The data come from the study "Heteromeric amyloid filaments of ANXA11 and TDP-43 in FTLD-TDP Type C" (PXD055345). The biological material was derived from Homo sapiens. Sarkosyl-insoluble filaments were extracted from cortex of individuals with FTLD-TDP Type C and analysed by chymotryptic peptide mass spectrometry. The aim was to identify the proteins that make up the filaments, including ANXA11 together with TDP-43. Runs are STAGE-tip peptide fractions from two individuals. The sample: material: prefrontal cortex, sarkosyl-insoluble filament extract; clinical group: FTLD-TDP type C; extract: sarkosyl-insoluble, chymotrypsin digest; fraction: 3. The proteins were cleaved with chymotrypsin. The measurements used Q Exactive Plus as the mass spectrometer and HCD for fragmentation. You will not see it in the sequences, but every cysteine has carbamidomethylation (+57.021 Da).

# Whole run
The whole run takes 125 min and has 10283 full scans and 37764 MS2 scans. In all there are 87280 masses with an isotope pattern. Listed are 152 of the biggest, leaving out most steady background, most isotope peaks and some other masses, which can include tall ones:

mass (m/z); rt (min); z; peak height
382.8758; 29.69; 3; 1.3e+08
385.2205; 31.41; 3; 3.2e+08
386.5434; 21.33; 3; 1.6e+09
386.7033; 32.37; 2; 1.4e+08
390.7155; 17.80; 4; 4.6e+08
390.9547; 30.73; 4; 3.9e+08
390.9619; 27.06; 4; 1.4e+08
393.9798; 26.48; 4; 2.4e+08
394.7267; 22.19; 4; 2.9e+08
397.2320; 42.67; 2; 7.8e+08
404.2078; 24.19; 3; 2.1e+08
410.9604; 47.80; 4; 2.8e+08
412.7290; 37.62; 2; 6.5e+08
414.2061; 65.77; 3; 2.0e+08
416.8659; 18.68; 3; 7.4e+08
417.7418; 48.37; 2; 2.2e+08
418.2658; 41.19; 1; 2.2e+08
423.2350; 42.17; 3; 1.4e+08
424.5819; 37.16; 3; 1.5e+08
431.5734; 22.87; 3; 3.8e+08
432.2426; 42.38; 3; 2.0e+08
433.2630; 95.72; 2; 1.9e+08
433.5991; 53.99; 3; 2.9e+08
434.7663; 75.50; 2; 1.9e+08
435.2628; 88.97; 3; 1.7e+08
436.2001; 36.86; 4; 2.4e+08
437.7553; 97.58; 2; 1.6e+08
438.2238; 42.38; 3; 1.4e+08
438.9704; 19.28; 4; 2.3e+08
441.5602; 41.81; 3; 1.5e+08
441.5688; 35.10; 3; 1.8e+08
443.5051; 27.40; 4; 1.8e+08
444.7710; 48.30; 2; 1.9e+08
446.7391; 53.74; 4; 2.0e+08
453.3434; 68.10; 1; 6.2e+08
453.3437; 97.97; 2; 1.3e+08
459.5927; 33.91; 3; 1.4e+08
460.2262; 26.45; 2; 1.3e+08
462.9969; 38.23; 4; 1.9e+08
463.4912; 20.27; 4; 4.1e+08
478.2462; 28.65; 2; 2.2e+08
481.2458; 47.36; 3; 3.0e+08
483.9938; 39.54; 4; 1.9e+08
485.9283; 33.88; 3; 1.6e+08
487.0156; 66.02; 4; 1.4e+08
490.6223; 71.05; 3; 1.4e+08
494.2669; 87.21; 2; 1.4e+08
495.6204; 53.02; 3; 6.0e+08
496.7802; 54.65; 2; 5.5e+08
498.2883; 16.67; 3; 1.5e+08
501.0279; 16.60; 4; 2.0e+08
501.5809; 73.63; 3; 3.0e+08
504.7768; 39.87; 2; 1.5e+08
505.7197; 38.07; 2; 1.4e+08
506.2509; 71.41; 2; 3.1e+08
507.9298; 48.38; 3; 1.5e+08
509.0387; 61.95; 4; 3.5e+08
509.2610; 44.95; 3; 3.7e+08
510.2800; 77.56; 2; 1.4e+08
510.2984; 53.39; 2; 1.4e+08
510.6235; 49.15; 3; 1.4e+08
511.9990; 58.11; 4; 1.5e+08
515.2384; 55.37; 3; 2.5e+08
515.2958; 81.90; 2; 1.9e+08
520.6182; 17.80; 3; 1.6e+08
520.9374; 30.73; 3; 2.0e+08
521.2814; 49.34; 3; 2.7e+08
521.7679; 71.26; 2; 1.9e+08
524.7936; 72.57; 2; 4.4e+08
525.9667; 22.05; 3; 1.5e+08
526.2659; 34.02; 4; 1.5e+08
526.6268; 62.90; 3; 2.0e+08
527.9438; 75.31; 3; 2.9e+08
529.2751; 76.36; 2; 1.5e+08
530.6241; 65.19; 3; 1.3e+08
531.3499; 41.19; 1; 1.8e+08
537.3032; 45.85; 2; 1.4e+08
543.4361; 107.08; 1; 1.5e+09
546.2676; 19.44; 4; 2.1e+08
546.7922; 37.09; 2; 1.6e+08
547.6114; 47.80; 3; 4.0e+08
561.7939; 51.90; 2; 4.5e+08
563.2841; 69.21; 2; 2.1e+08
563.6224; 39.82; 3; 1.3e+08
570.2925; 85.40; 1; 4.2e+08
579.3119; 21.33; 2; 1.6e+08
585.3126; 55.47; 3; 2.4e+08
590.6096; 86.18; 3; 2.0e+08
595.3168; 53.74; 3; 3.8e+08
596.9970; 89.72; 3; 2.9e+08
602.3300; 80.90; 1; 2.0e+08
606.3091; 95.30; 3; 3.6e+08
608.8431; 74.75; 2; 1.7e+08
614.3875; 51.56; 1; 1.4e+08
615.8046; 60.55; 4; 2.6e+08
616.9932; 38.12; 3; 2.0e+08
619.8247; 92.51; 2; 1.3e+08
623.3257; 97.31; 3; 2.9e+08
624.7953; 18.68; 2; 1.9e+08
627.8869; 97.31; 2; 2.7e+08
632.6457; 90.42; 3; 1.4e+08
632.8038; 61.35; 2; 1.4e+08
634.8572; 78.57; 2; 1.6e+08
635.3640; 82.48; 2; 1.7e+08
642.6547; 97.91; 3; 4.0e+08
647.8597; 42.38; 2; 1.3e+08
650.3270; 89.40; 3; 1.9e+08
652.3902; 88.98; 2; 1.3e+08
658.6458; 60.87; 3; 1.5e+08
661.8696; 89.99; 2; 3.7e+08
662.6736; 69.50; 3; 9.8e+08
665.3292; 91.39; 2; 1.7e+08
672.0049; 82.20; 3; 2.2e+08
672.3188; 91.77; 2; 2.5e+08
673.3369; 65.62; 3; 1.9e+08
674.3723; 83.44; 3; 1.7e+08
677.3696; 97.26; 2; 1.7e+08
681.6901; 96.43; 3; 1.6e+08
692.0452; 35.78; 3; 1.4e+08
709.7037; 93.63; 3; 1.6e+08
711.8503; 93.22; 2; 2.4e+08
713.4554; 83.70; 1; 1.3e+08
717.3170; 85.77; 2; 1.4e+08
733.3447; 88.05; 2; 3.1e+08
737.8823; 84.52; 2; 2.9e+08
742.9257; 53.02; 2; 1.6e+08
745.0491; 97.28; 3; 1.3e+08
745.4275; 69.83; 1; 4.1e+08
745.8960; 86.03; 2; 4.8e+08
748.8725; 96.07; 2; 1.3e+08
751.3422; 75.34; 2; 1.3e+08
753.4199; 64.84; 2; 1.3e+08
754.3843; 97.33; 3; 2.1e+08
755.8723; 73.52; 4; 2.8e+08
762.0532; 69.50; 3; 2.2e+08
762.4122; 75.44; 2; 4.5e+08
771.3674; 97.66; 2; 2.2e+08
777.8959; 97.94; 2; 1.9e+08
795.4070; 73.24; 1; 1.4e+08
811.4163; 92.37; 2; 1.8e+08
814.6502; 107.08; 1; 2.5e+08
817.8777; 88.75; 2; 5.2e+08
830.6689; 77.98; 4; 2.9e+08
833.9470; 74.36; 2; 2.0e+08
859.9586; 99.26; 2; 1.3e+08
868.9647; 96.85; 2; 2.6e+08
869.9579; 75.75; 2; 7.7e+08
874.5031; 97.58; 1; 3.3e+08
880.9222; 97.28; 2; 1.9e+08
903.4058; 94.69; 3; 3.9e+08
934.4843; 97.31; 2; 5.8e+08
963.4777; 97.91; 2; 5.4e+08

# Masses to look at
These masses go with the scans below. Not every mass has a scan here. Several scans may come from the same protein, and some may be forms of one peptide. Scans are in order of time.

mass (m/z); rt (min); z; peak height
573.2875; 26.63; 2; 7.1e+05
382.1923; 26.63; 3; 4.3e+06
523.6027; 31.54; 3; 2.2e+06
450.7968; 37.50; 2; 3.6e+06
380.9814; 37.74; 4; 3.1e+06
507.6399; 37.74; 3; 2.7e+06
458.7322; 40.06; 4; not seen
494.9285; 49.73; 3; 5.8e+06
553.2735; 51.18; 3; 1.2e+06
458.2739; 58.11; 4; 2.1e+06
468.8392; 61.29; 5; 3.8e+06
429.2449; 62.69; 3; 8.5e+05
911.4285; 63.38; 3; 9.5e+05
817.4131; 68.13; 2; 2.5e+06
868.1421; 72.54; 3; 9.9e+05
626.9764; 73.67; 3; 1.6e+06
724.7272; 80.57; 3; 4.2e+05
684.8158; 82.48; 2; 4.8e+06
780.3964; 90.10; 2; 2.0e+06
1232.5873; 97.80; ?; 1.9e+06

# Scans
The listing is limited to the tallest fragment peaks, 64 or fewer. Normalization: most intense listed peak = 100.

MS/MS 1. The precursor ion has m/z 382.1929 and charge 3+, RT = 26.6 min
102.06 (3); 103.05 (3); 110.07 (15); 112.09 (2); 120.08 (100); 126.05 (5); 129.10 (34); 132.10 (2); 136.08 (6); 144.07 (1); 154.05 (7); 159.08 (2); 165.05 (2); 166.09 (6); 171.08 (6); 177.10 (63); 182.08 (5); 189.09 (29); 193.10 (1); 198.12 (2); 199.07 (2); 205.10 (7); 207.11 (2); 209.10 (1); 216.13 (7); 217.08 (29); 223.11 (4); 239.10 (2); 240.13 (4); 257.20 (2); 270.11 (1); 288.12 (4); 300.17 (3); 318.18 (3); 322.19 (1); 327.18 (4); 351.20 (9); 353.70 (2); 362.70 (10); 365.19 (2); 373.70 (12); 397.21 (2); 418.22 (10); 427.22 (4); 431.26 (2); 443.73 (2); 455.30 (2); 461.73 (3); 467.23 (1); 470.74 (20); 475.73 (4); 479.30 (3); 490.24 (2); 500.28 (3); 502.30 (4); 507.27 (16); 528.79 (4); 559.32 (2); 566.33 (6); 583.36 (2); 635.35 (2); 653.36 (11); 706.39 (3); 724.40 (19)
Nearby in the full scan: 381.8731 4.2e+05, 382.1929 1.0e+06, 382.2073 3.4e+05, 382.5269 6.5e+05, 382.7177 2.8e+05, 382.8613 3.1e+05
Potential peptides: {"GFSEASSKKGF": 0.99}
Protein: Epoxide hydrolase 1 (EPHX1, P07099)
Ions assigned:
E immonium: 102.06
F immonium: 120.08
int AS: 159.08
y1: 166.09
a2: 177.10
int SE-CO: 189.09
int SK-H2O: 198.12
int SE-H2O: 199.07
b2: 205.10
int SK: 216.13
int SE: 217.08
y2: 223.11
int KK: 257.20
int SEA-H2O: 270.11
int SEA: 288.12
y6²⁺: 327.18
y3: 351.20
y7-H2O²⁺: 353.70
y7²⁺: 362.70
y8-H2O²⁺: 418.22
y8²⁺: 427.22
int SSKK: 431.26
b9²⁺: 461.73
y9²⁺: 470.74
y4: 479.30
b10²⁺: 490.24
y5: 566.33
y6-H2O: 635.35
y6: 653.36
y7-H2O: 706.39
y7: 724.40

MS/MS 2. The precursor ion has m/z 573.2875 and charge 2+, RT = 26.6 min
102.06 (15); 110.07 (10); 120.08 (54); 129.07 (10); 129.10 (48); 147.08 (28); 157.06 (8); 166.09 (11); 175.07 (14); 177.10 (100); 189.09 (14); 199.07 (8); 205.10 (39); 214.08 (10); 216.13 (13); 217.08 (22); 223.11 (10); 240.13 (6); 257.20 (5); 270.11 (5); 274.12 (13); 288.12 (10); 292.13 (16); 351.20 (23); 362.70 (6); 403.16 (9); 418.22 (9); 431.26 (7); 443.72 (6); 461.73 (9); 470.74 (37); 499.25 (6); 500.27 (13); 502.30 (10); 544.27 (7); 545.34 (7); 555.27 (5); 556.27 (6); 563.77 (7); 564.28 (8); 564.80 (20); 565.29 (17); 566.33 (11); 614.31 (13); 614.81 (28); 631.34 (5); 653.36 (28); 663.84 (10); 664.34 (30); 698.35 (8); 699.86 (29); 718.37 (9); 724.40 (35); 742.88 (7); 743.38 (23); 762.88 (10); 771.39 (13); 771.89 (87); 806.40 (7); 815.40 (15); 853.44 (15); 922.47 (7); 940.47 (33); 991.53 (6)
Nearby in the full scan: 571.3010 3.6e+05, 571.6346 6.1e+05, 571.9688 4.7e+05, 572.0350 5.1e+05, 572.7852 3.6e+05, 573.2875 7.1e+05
Potential peptides: {"GFSEASSKKGF at M+1": 0.99}
Protein: Epoxide hydrolase 1 (EPHX1, P07099)
Ions assigned:
E immonium: 102.06
F immonium: 120.08
int SS-CO: 147.08
int SS-H2O: 157.06
y1: 166.09
int SS: 175.07
a2: 177.10
int SE-CO: 189.09
int SE-H2O: 199.07
b2: 205.10
int SK: 216.13
int SE: 217.08
y2: 223.11
int KK: 257.20
int SEA-H2O: 270.11
b3-H2O: 274.12
int SEA: 288.12
b3: 292.13
y3: 351.20
y7²⁺: 362.70
b4-H2O: 403.16
y8-H2O²⁺: 418.22
int SSKK: 431.26
b9²⁺: 461.73
y9²⁺: 470.74
y10²⁺: 544.27
precursor-H2O²⁺: 563.77
precursor-H2O²⁺+i: 564.28
y5: 566.33
y6: 653.36
y7: 724.40
y8: 853.44
b9: 922.47
y9: 940.47

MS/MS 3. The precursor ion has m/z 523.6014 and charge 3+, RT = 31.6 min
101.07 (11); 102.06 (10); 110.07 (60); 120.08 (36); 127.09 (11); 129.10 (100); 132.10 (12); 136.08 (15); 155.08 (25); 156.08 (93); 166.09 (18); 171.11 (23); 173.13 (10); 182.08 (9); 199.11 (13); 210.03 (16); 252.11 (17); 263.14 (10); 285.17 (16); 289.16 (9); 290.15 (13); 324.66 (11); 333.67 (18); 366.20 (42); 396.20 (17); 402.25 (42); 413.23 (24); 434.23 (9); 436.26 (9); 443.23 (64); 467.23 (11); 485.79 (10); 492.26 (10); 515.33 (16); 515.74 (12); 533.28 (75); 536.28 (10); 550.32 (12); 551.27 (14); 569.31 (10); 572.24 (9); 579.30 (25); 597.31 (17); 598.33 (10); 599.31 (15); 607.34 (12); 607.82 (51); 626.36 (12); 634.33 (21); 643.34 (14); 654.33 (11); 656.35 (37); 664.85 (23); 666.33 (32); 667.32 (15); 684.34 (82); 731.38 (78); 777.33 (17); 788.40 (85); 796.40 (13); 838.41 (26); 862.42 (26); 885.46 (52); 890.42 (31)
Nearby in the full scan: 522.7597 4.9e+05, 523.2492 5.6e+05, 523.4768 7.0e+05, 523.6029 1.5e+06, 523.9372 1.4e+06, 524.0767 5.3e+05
Potential peptides: {"QRQPSSPGPTPRNF": 0.99}
Protein: Alpha-1-syntrophin (SNTA1, Q13424)
Ions assigned:
a1: 101.07
F immonium: 120.08
int PG-CO: 127.09
int PG: 155.08
y1: 166.09
int PT-CO: 171.11
int PT: 199.11
b2: 285.17
b5-H2O²⁺: 290.15
b6-H2O²⁺: 333.67
y6²⁺: 366.20
b3-NH3: 396.20
b3: 413.23
y8-H2O²⁺: 434.23
y8²⁺: 443.23
y4: 533.28
a5: 569.31
b5-H2O: 579.30
b5: 597.31
y5: 634.33
a6: 656.35
b6-H2O: 666.33
b6: 684.34
y6: 731.38
y7: 788.40
b8: 838.41
y8: 885.46

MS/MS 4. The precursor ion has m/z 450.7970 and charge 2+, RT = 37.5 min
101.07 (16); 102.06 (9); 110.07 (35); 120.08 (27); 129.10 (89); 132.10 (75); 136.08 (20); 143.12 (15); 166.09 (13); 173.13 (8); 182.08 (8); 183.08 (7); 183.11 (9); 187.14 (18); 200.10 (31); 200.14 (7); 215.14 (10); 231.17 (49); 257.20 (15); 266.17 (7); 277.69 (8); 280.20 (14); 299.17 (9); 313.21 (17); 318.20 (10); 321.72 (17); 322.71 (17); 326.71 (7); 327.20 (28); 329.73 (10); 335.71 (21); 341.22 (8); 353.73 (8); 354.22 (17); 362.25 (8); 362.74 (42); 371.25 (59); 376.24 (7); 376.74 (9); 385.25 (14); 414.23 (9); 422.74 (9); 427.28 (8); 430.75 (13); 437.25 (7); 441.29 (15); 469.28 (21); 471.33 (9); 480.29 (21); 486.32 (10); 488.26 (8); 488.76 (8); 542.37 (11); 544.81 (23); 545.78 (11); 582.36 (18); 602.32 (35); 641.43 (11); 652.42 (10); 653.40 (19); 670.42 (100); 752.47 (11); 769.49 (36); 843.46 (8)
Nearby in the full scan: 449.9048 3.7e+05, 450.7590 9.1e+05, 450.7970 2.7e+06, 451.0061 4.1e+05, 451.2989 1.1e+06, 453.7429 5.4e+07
Potential peptides: {"KKTIAQVL": 0.85}
Protein: Gamma-soluble NSF attachment protein (NAPG, Q99747)
Ions assigned:
Q immonium: 101.07
y1: 132.10
y2: 231.17
b2: 257.20
int AQV: 299.17
b6-H2O²⁺: 326.71
b6-NH3²⁺: 327.20
b6²⁺: 335.71
b3-NH3: 341.22
b7-H2O²⁺: 376.24
b7-NH3²⁺: 376.74
b7²⁺: 385.25
b4: 471.33
b5: 542.37
b6-H2O: 652.42
b6-NH3: 653.40
b6: 670.42
b7-NH3: 752.47
b7: 769.49

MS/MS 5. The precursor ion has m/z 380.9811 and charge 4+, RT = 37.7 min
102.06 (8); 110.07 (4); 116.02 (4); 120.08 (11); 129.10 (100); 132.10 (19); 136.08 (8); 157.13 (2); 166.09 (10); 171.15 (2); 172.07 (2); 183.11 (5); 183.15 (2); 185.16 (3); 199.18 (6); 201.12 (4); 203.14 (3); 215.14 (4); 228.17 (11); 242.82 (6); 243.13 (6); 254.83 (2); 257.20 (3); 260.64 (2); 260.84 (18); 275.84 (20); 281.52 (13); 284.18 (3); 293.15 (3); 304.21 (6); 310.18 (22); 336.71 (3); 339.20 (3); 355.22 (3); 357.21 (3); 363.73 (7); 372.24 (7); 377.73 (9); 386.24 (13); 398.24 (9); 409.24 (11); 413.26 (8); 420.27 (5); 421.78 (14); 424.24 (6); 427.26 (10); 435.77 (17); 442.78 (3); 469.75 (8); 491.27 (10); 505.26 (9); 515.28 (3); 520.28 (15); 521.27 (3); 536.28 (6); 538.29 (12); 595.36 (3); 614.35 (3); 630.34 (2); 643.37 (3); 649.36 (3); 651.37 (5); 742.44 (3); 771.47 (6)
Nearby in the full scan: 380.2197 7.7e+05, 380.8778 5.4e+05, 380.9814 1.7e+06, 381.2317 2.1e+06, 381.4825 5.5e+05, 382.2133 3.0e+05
Potential peptides: {"KKTGKEVVLEVKY": 0.99}
Protein: Alpha-1-syntrophin (SNTA1, Q13424)
Ions assigned:
E immonium: 102.06
b2²⁺: 129.10
Y immonium: 136.08
int LE-CO: 215.14
int VK: 228.17
int LE: 243.13
b2: 257.20
y4-H2O²⁺: 260.64
y2-NH3: 293.15
y2: 310.18
b6²⁺: 336.71
int KEV-H2O: 339.20
int KEV: 357.21
b7-NH3²⁺: 377.73
b7²⁺: 386.24
b4-NH3: 398.24
y3: 409.24
b8-NH3²⁺: 427.26
b8²⁺: 435.77
y4-H2O: 520.28
y4: 538.29
y5: 651.37
b7: 771.47

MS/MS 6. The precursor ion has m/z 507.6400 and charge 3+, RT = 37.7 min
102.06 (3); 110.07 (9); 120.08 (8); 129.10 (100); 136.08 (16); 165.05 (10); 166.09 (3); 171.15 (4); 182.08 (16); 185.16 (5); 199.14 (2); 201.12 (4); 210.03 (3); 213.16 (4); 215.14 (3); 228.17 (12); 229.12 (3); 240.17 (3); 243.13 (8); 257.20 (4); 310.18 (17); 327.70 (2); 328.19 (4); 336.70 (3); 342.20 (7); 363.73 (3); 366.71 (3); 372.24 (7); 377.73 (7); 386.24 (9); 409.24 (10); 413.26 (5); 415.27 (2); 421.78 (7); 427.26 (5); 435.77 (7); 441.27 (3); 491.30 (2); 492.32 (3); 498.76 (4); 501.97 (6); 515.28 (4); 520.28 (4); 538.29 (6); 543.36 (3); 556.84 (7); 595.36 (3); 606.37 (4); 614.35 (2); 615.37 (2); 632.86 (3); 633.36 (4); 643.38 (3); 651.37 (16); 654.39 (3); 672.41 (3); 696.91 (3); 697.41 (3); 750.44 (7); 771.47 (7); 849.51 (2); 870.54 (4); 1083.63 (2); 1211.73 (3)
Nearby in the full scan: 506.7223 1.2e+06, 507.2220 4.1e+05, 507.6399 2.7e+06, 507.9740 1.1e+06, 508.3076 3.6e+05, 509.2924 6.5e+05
The same neutral mass as scan 5, in a different charge state and at about the same time. Recurring here: scan 5's b6²⁺, b7, b7²⁺, b8²⁺, y2, y3, y4 and y5.
Potential peptides: {"KKTGKEVVLEVKY": 0.99}
Protein: Alpha-1-syntrophin (SNTA1, Q13424)
Ions assigned:
E immonium: 102.06
b2²⁺: 129.10
Y immonium: 136.08
int VV-CO: 171.15
y1: 182.08
int VL-CO: 185.16
int VV: 199.14
int EV-CO: 201.12
int VL: 213.16
int LE-CO: 215.14
int VK: 228.17
int EV: 229.12
b2-NH3: 240.17
int LE: 243.13
b2: 257.20
y2: 310.18
b6-H2O²⁺: 327.70
b6-NH3²⁺: 328.19
b6²⁺: 336.70
int VLE: 342.20
b7-NH3²⁺: 377.73
b7²⁺: 386.24
y3: 409.24
b4: 415.27
b8-NH3²⁺: 427.26
b8²⁺: 435.77
int EVVL: 441.27
b9²⁺: 492.32
precursor-NH3³⁺: 501.97
y4-H2O: 520.28
y4: 538.29
b5: 543.36
b10²⁺: 556.84
b11²⁺: 606.37
y11²⁺: 632.86
y5-H2O: 633.36
y5: 651.37
b6-H2O: 654.39
b6: 672.41
y12²⁺: 696.91
y12²⁺+i: 697.41
y6: 750.44
b7: 771.47
y7: 849.51
b8: 870.54
b11: 1211.73

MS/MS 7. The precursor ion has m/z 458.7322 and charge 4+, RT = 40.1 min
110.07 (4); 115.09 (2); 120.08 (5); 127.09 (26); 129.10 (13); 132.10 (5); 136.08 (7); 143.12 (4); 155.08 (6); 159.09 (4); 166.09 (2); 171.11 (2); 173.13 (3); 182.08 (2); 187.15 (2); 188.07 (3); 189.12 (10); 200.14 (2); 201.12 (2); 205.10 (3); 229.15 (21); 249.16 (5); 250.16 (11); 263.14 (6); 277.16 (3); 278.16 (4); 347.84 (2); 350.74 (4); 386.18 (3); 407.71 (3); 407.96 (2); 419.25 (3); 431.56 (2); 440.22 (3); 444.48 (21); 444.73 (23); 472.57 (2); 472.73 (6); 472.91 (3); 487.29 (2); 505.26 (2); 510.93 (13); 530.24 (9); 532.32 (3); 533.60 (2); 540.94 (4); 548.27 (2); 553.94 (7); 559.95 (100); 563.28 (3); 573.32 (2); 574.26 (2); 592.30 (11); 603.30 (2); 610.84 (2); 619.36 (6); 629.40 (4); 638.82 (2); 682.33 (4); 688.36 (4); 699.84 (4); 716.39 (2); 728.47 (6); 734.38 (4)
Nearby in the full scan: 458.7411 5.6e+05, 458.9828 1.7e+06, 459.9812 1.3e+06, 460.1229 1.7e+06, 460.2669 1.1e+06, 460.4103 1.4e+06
Potential peptides: {"GPGTRSAAREDDSIRPF": 0.99}
Protein: Epoxide hydrolase 1 (EPHX1, P07099)
Ions assigned:
F immonium: 120.08
a2: 127.09
b2: 155.08
y1: 166.09
int SI-CO: 173.13
int SI: 201.12
y2: 263.14
y3: 419.25
y16⁴⁺: 444.48
y16⁴⁺+i: 444.73
y4: 532.32
y14³⁺: 540.94
y15³⁺: 559.95
y16³⁺: 592.30
y10²⁺: 603.30
y5: 619.36
y11²⁺: 638.82
y12²⁺: 682.33
y6: 734.38

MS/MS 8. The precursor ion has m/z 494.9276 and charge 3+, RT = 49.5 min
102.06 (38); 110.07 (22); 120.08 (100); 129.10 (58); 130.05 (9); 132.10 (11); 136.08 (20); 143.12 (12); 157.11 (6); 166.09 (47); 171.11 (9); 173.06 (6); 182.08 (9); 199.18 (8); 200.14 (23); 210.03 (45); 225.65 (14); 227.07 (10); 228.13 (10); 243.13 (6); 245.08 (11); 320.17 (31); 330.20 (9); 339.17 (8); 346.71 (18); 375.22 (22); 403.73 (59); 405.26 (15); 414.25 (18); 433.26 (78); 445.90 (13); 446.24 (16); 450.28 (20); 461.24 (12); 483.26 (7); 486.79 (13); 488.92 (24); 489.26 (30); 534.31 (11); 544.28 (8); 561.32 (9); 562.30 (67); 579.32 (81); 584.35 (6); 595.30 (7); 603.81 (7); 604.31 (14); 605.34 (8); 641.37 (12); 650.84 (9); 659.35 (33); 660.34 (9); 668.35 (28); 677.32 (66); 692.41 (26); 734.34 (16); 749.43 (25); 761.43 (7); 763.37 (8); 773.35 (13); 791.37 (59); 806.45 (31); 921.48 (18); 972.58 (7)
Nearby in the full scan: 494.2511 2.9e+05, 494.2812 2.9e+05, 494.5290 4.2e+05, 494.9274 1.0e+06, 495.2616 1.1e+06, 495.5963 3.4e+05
Potential peptides: {"RYLEDGGLERKF": 0.99}
Protein: Epoxide hydrolase 1 (EPHX1, P07099)
Ions assigned:
E immonium: 102.06
F immonium: 120.08
Y immonium: 136.08
int GL-CO: 143.12
y1: 166.09
int GL: 171.11
int DG: 173.06
y3²⁺: 225.65
int ED-H2O: 227.07
int GGL: 228.13
int ED: 245.08
b2: 320.17
b5²⁺: 339.17
y5²⁺: 346.71
y6²⁺: 375.22
y7²⁺: 403.73
a3: 405.26
int ERK: 414.25
b3: 433.26
y3: 450.28
y8²⁺: 461.24
precursor-H2O³⁺: 488.92
precursor-NH3³⁺: 489.26
b4-H2O: 544.28
y4-H2O: 561.32
b4: 562.30
y4: 579.32
b10²⁺: 595.30
b11-NH3²⁺: 650.84
b11²⁺: 659.35
b5: 677.32
y5: 692.41
b6: 734.34
y6: 749.43
a7: 763.37
b7-H2O: 773.35
b7: 791.37
y7: 806.45
y8: 921.48

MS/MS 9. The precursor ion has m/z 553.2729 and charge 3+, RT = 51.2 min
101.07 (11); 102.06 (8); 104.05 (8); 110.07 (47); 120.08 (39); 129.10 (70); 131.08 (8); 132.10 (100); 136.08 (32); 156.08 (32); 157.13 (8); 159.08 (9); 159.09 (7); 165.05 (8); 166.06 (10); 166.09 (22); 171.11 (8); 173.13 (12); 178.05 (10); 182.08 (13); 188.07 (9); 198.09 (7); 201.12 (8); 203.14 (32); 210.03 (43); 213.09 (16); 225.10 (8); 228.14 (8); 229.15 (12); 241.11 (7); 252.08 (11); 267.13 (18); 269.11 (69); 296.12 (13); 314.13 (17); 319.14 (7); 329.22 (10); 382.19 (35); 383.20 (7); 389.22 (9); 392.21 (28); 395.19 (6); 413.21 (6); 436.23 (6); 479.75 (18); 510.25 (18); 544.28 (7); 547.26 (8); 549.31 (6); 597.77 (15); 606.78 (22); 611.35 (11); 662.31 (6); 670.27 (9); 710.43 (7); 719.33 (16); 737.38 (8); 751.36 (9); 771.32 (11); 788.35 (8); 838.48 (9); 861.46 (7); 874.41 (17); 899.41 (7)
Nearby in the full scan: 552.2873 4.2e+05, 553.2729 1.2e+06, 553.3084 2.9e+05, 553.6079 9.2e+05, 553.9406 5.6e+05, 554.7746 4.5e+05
Potential peptides: {"MHIQCTKPDTVGSAL": 0.99}
Protein: Epoxide hydrolase 1 (EPHX1, P07099)
Ions assigned:
Q immonium: 101.07
M immonium: 104.05
H immonium: 110.07
y1: 132.10
y2: 203.14
a2: 241.11
b2: 269.11
int PDT-H2O: 296.12
int PDT: 314.13
b3: 382.19
int PDTV: 413.21
b4: 510.25
precursor-H2O³⁺: 547.26
b10-H2O²⁺: 597.77
b10²⁺: 606.78
b5: 670.27
b13-H2O²⁺: 719.33
b6: 771.32
b7: 899.41
Another precursor seems to contribute: KLSPGQVQTF (2+, m/z 552.81): y1 166.09, y2 267.13, b3 329.22, y3 395.19, b6 611.35, b8 838.48

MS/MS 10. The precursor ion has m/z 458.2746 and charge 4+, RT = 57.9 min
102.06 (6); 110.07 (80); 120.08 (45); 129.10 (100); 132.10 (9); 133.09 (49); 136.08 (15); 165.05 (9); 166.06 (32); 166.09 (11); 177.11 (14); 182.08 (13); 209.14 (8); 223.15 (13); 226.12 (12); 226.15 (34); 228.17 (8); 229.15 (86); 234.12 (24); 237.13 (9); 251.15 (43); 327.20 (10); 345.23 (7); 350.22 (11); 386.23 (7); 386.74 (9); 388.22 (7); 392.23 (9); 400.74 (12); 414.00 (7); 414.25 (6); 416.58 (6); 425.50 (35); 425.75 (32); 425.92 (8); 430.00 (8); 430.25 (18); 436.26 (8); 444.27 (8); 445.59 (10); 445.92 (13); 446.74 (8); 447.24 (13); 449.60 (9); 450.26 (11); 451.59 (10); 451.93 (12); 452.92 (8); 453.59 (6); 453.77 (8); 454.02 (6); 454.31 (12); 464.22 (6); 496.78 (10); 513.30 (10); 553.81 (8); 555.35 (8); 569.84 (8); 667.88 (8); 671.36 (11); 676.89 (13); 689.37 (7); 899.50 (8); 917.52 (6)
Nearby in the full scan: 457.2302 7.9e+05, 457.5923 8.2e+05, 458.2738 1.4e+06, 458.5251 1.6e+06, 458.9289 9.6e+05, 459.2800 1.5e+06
Potential peptides: {"IHVKPPQLPAGHTPKPL": 0.99}
Protein: Epoxide hydrolase 1 (EPHX1, P07099)
Ions assigned:
H immonium: 110.07
y1: 132.10
a2: 223.15
int PAG: 226.12
y2: 229.15
b2: 251.15
int TPK: 327.20
b3: 350.22
b7-NH3²⁺: 392.23
b7²⁺: 400.74
b12³⁺: 425.92
y16⁴⁺: 430.00
int PPQL: 436.26
y9-H2O²⁺: 450.26
y13³⁺: 451.59
y13³⁺+i: 451.93
precursor-H2O⁴⁺: 453.77
precursor-H2O⁴⁺+i: 454.02
int PAGHT: 464.22
y5: 555.35
b11²⁺: 569.84
y13-H2O²⁺: 667.88
y13²⁺: 676.89
y9: 917.52

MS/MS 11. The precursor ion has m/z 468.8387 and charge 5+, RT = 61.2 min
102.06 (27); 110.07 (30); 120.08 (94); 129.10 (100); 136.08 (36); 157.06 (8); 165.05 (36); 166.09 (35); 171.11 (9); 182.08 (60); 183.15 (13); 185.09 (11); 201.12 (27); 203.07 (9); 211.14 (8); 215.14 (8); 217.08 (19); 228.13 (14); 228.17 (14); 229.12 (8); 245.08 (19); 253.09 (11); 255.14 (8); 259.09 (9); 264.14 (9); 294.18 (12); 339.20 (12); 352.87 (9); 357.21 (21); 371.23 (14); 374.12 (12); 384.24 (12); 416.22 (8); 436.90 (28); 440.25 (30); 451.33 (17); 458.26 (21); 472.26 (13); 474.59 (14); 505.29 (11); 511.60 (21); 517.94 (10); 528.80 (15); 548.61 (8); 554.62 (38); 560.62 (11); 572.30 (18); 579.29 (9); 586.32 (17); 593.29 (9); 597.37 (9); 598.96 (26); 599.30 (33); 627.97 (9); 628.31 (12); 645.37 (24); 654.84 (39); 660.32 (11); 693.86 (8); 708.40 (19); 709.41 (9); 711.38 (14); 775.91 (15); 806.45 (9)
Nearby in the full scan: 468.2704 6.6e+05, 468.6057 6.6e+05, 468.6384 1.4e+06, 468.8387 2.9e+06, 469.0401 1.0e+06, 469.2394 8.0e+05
Potential peptides: {"KVETSDEEIHDLHQRIDKF at M+1": 0.99}
Protein: Epoxide hydrolase 1 (EPHX1, P07099)
Ions assigned:
E immonium: 102.06
H immonium: 110.07
F immonium: 120.08
y1: 166.09
int VE-CO: 201.12
int SD: 203.07
b2-NH3: 211.14
int DE-CO: 217.08
b2: 228.17
int VE: 229.12
int DE: 245.08
int HD: 253.09
int EE: 259.09
b5-H2O²⁺: 264.14
y2: 294.18
b3-H2O: 339.20
y8³⁺: 352.87
b3: 357.21
int DEE: 374.12
y10³⁺: 436.90
b4-H2O: 440.25
b4: 458.26
y7²⁺: 472.26
y11³⁺: 474.59
y8²⁺: 528.80
y13³⁺: 560.62
y9²⁺: 586.32
y14³⁺: 598.96
y14³⁺+i: 599.30
y15³⁺: 627.97
y15³⁺+i: 628.31
y10²⁺: 654.84
b6: 660.32
y11²⁺: 711.38
y12²⁺: 775.91
y6: 806.45

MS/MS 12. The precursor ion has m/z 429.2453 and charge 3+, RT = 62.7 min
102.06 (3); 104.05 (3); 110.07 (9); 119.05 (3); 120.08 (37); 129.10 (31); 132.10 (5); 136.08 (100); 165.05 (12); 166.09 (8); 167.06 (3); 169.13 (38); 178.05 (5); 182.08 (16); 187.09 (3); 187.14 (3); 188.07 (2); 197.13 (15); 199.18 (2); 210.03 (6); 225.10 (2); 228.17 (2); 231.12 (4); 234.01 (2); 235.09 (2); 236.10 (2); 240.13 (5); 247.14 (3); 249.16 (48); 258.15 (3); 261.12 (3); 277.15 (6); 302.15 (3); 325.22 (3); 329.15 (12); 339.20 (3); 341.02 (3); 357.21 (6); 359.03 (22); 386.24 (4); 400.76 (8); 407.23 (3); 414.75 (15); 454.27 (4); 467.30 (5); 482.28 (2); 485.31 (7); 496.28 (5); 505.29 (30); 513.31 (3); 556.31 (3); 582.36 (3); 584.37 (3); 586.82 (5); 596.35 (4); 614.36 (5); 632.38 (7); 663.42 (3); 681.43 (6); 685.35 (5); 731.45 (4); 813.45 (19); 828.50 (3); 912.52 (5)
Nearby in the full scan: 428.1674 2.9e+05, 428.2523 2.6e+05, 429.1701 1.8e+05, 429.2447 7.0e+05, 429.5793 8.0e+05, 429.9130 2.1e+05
Potential peptides: {"LYPVKEKVFY": 0.99}
Protein: Epoxide hydrolase 1 (EPHX1, P07099)
Ions assigned:
E immonium: 102.06
F immonium: 120.08
Y immonium: 136.08
int PV-CO: 169.13
y1: 182.08
int PV: 197.13
int VK: 228.17
int KE-H2O: 240.13
int VF: 247.14
a2: 249.16
int KE: 258.15
int YP: 261.12
b2: 277.15
int PVK: 325.22
y2: 329.15
int VKE-H2O: 339.20
int VKE: 357.21
int KEK: 386.24
y6²⁺: 407.23
int PVKE: 454.27
int VKEK: 485.31
y8-H2O²⁺: 496.28
y8²⁺: 505.29
y4: 556.31
int PVKEK: 582.36
y9²⁺: 586.82
int PVKEKV: 681.43
y6: 813.45
y7: 912.52

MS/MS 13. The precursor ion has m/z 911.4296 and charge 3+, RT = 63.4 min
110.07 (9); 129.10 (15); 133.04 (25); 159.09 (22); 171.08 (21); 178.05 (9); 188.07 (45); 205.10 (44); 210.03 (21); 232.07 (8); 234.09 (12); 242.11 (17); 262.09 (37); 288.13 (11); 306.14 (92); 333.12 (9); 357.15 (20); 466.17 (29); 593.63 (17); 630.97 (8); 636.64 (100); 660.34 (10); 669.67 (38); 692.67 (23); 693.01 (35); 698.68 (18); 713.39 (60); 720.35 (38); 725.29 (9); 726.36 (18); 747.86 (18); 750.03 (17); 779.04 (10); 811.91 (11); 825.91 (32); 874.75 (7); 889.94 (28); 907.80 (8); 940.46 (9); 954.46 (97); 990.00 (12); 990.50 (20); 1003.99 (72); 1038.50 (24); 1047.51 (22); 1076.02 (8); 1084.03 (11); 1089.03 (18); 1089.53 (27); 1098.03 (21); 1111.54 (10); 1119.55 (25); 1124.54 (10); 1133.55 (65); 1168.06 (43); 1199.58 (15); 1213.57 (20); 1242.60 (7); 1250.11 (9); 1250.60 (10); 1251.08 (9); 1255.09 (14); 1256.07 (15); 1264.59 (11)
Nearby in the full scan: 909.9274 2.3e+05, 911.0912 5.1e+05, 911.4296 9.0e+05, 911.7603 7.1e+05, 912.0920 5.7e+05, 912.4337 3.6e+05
Potential peptides: {"TRQLVDGCHRAAEGVQEVSTACTW at M+1": 0.90}
Protein: Alpha-1-syntrophin (SNTA1, Q13424)
Ions assigned:
H immonium: 110.07
C(cam) immonium: 133.04
W immonium: 159.09
y1: 205.10
int AC: 232.07
int CT-CO: 234.09
int CT: 262.09
y2-H2O: 288.13
y2: 306.14
int TAC: 333.12
y3: 466.17
b6: 713.39
y6: 725.29
b13²⁺: 747.86
b15²⁺: 825.91
b16²⁺: 889.94
b17²⁺: 954.46
b18²⁺: 1003.99
b19-H2O²⁺: 1038.50
b19²⁺: 1047.51
b20-H2O²⁺: 1089.03
b20-NH3²⁺: 1089.53
b20²⁺: 1098.03
b21-H2O²⁺: 1124.54
b21²⁺: 1133.55
b22²⁺: 1213.57
b23-H2O²⁺: 1255.09

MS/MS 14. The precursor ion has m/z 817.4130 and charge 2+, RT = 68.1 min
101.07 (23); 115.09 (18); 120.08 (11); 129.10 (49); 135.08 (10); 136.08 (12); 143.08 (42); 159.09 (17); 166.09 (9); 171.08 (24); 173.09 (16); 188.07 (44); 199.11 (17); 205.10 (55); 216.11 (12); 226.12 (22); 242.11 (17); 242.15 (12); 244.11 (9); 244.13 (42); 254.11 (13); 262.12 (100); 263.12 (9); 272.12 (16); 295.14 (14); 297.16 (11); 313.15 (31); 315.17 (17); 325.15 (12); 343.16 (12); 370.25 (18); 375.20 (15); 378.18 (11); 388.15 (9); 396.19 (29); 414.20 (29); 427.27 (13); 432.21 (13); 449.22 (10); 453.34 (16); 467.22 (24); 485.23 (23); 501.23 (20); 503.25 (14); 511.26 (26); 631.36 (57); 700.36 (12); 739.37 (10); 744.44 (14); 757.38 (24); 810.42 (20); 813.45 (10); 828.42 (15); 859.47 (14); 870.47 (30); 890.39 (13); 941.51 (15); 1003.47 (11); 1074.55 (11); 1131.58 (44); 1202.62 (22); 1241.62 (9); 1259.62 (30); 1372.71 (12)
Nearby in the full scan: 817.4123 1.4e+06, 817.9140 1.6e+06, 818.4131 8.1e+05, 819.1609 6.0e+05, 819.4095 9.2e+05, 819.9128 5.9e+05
Potential peptides: {"AATSTAGSQDIKQIGW": 0.99}
Protein: Alpha-1-syntrophin (SNTA1, Q13424)
Ions assigned:
Q immonium: 101.07
a2: 115.09
b2: 143.08
W immonium: 159.09
int AT: 173.09
y1: 205.10
b3-H2O: 226.12
int QI: 242.15
y2-H2O: 244.11
b3: 244.13
y2: 262.12
b4-H2O: 313.15
int IKQ: 370.25
y3: 375.20
int GSQD: 388.15
b5-H2O: 414.20
int KQIG: 427.27
b5: 432.21
b6-H2O: 485.23
b6: 503.25
y5: 631.36
y6: 744.44
y7: 859.47
b10: 890.39
b11: 1003.47
y9: 1074.55
y11: 1202.62
b13-H2O: 1241.62
b13: 1259.62
b14: 1372.71

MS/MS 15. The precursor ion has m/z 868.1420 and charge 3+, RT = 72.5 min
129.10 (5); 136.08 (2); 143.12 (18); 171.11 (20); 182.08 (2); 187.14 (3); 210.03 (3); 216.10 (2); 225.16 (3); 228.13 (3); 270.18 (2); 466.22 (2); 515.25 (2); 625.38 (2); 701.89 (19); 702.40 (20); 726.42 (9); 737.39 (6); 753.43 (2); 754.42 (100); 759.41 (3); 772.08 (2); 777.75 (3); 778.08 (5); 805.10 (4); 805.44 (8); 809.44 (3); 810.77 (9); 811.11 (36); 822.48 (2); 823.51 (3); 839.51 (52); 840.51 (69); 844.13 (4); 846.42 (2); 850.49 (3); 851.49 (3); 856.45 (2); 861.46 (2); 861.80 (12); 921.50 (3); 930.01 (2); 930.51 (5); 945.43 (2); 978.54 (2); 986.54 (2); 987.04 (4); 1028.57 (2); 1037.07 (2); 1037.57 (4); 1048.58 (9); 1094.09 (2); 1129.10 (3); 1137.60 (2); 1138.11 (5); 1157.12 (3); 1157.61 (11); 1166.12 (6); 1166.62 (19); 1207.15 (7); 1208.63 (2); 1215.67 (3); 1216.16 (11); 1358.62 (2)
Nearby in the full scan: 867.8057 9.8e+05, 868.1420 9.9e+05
Potential peptides: unknown

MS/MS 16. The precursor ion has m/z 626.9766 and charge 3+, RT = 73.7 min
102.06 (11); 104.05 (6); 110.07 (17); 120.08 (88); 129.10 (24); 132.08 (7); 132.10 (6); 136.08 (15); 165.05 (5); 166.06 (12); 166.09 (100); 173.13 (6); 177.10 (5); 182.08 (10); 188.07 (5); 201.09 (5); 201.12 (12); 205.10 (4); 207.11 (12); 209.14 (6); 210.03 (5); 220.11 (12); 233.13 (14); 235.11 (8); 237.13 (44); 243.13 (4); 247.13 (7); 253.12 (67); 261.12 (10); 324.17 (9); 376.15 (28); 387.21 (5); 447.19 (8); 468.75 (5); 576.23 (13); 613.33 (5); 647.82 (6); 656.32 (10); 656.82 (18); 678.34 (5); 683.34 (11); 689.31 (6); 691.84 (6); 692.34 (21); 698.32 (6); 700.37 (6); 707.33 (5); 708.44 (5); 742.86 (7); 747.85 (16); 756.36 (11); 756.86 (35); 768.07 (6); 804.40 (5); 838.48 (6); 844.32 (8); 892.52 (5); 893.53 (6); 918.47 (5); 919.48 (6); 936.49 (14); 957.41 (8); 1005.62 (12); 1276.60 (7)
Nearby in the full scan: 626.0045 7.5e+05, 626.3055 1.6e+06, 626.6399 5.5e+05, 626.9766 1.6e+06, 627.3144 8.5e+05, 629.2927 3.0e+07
Potential peptides: {"VHSGPSKGSVPYDAELSF at M+2": 0.99}
Protein: Alpha-1-syntrophin (SNTA1, Q13424)
Ions assigned:
E immonium: 102.06
H immonium: 110.07
F immonium: 120.08
Y immonium: 136.08
y1: 166.09
int LS-CO: 173.13
int AE: 201.09
int LS: 201.12
a2: 209.14
int PY-CO: 233.13
y2-H2O: 235.11
b2: 237.13
int EL: 243.13
y2: 253.12
int PY: 261.12
b3: 324.17
int PYD: 376.15
int PYDA: 447.19
b10²⁺: 468.75
int PYDAE: 576.23
y12-H2O²⁺: 647.82
b13²⁺: 656.32
y12²⁺: 656.82
int PYDAEL: 689.31
b14²⁺: 691.84
b14²⁺+i: 692.34
b15-NH3²⁺: 747.85
b15²⁺: 756.36
b15²⁺+i: 756.86
b16-NH3²⁺: 804.40
b10-H2O: 918.47
b10-H2O+i: 919.48
b10: 936.49

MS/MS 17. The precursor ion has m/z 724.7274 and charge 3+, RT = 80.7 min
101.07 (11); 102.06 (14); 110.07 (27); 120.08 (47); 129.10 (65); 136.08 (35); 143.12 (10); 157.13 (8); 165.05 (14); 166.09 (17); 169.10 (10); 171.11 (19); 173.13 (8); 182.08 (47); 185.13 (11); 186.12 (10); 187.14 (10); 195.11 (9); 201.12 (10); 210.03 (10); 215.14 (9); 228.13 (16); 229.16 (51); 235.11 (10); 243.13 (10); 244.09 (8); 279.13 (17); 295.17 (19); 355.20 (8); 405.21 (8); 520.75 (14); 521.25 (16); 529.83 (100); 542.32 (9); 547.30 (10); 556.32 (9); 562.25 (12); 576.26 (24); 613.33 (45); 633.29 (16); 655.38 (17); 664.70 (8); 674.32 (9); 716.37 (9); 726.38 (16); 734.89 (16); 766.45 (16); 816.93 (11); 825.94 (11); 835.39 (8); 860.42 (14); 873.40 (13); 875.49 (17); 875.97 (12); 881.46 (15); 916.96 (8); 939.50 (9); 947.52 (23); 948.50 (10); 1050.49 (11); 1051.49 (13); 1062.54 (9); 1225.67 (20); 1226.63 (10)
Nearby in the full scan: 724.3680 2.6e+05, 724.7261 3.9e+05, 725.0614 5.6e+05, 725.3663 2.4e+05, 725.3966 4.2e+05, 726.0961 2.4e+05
Potential peptides: {"ERAGKLIENVDPEKAVQLY": 0.90}
Protein: Gamma-soluble NSF attachment protein (NAPG, Q99747)
Ions assigned:
Q immonium: 101.07
a1: 102.06
Y immonium: 136.08
y1: 182.08
y2: 295.17
int PEK: 355.20
y3-H2O: 405.21
b10-NH3²⁺: 547.30
b11²⁺: 613.33
b6: 655.38
b13²⁺: 726.38
b15-H2O²⁺: 816.93
b15²⁺: 825.94
b16²⁺: 875.49
b17²⁺: 939.50
y8: 947.52
y9: 1062.54
b11: 1225.67

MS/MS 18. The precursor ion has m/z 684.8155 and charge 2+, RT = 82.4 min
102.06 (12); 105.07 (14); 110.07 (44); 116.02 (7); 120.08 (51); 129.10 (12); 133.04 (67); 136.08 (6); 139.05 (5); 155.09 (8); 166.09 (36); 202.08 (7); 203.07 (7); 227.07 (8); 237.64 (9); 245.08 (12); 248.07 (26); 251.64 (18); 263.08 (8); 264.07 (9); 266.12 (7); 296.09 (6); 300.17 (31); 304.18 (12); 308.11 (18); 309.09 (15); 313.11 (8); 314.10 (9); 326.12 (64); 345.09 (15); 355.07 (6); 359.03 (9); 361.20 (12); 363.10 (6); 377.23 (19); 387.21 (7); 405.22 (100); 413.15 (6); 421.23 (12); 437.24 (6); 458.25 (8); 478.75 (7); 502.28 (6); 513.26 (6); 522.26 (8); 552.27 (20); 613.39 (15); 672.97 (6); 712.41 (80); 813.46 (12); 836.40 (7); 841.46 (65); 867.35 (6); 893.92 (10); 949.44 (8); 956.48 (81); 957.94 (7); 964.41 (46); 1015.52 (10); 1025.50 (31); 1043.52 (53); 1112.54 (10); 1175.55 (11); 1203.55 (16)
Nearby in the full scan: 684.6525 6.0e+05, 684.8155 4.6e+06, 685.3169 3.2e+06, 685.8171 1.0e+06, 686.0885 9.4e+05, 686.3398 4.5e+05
Potential peptides: {"RFTPPLEDSCF": 0.99}
Protein: Epoxide hydrolase 1 (EPHX1, P07099)
Ions assigned:
E immonium: 102.06
F immonium: 120.08
C(cam) immonium: 133.04
y1: 166.09
int DS: 203.07
int ED-H2O: 227.07
int ED: 245.08
int SC: 248.07
b5²⁺: 300.17
b2: 304.18
y2-H2O: 308.11
y2: 326.12
int DSC-H2O: 345.09
int DSC: 363.10
a3: 377.23
b3-H2O: 387.21
b3: 405.22
y3: 413.15
b7²⁺: 421.23
int PPLE: 437.24
b8²⁺: 478.75
b4: 502.28
b9-H2O²⁺: 513.26
b9²⁺: 522.26
int PPLED: 552.27
b6: 712.41
a7: 813.46
b7: 841.46
y7: 867.35
b8: 956.48
y8: 964.41
a9: 1015.52
b9-H2O: 1025.50
b9: 1043.52
a10: 1175.55
b10: 1203.55

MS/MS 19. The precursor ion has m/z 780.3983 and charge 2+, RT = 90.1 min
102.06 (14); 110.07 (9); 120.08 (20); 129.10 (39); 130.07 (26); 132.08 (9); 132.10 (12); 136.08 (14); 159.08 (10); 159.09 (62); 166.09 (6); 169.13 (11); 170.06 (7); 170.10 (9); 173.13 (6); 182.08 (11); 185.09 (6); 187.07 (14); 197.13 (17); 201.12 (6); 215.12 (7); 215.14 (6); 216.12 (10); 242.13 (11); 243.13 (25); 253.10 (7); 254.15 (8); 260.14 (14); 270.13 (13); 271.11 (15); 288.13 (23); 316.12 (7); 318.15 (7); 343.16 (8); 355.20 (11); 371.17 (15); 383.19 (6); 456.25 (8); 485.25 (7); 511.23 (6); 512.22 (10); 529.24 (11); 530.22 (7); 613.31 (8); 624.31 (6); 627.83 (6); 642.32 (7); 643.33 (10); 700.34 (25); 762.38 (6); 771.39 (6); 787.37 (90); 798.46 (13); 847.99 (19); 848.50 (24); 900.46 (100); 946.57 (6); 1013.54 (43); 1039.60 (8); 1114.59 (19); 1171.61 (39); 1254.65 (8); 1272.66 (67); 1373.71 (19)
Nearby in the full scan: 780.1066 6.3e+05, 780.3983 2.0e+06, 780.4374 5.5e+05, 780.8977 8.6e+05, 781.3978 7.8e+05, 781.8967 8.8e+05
Potential peptides: {"WTTGTIISSQRFY": 0.99}
Protein: Epoxide hydrolase 1 (EPHX1, P07099)
Ions assigned:
F immonium: 120.08
Y immonium: 136.08
int TG: 159.08
W immonium: 159.09
int IS-CO: 173.13
y1: 182.08
int TI-H2O: 197.13
int IS: 201.12
int TI: 215.14
b2-H2O: 270.13
b2: 288.13
b3-H2O: 371.17
y3: 485.25
b5-H2O: 529.24
y4: 613.31
y11-H2O²⁺: 627.83
b6-H2O: 642.32
y5: 700.34
precursor-H2O²⁺: 771.39
y6: 787.37
y7: 900.46
y8: 1013.54
y9: 1114.59
y10: 1171.61
y11-H2O: 1254.65
y11: 1272.66
y12: 1373.71

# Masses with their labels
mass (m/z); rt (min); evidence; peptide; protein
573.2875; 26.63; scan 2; GFSEASSKKGF at M+1; EPHX1
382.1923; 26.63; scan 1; GFSEASSKKGF; EPHX1
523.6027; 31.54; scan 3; QRQPSSPGPTPRNF; SNTA1
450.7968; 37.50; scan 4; KKTIAQVL; NAPG
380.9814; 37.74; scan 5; KKTGKEVVLEVKY; SNTA1
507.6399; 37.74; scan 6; KKTGKEVVLEVKY; SNTA1
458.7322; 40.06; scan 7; GPGTRSAAREDDSIRPF; EPHX1
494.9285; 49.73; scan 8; RYLEDGGLERKF; EPHX1
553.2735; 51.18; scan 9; MHIQCTKPDTVGSAL; EPHX1
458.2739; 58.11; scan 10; IHVKPPQLPAGHTPKPL; EPHX1
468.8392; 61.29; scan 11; KVETSDEEIHDLHQRIDKF at M+1; EPHX1
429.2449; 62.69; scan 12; LYPVKEKVFY; EPHX1
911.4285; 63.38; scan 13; TRQLVDGCHRAAEGVQEVSTACTW at M+1; SNTA1
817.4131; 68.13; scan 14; AATSTAGSQDIKQIGW; SNTA1
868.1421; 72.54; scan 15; unknown; -
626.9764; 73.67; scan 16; VHSGPSKGSVPYDAELSF at M+2; SNTA1
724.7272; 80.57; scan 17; ERAGKLIENVDPEKAVQLY; NAPG
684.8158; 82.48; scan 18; RFTPPLEDSCF; EPHX1
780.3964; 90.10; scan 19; WTTGTIISSQRFY; EPHX1
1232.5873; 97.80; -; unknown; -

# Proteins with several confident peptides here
- Scans 1, 2, 7, 8, 9, 10, 11, 12, 18 and 19: 9 peptides of Epoxide hydrolase 1 (EPHX1, P07099). These scans cover residues 35-81, 128-144, 189-199, 282-291, 300-314, 338-349 and 362-374 of its 455 residues.
- Scans 3, 5, 6, 13, 14 and 16: 5 peptides of Alpha-1-syntrophin (SNTA1, Q13424). These scans cover residues 156-168, 196-209, 284-299, 349-366 and 393-416 of its 505 residues.
- Scans 4 and 17: 2 peptides of Gamma-soluble NSF attachment protein (NAPG, Q99747). These scans cover residues 119-137 and 195-202 of its 312 residues.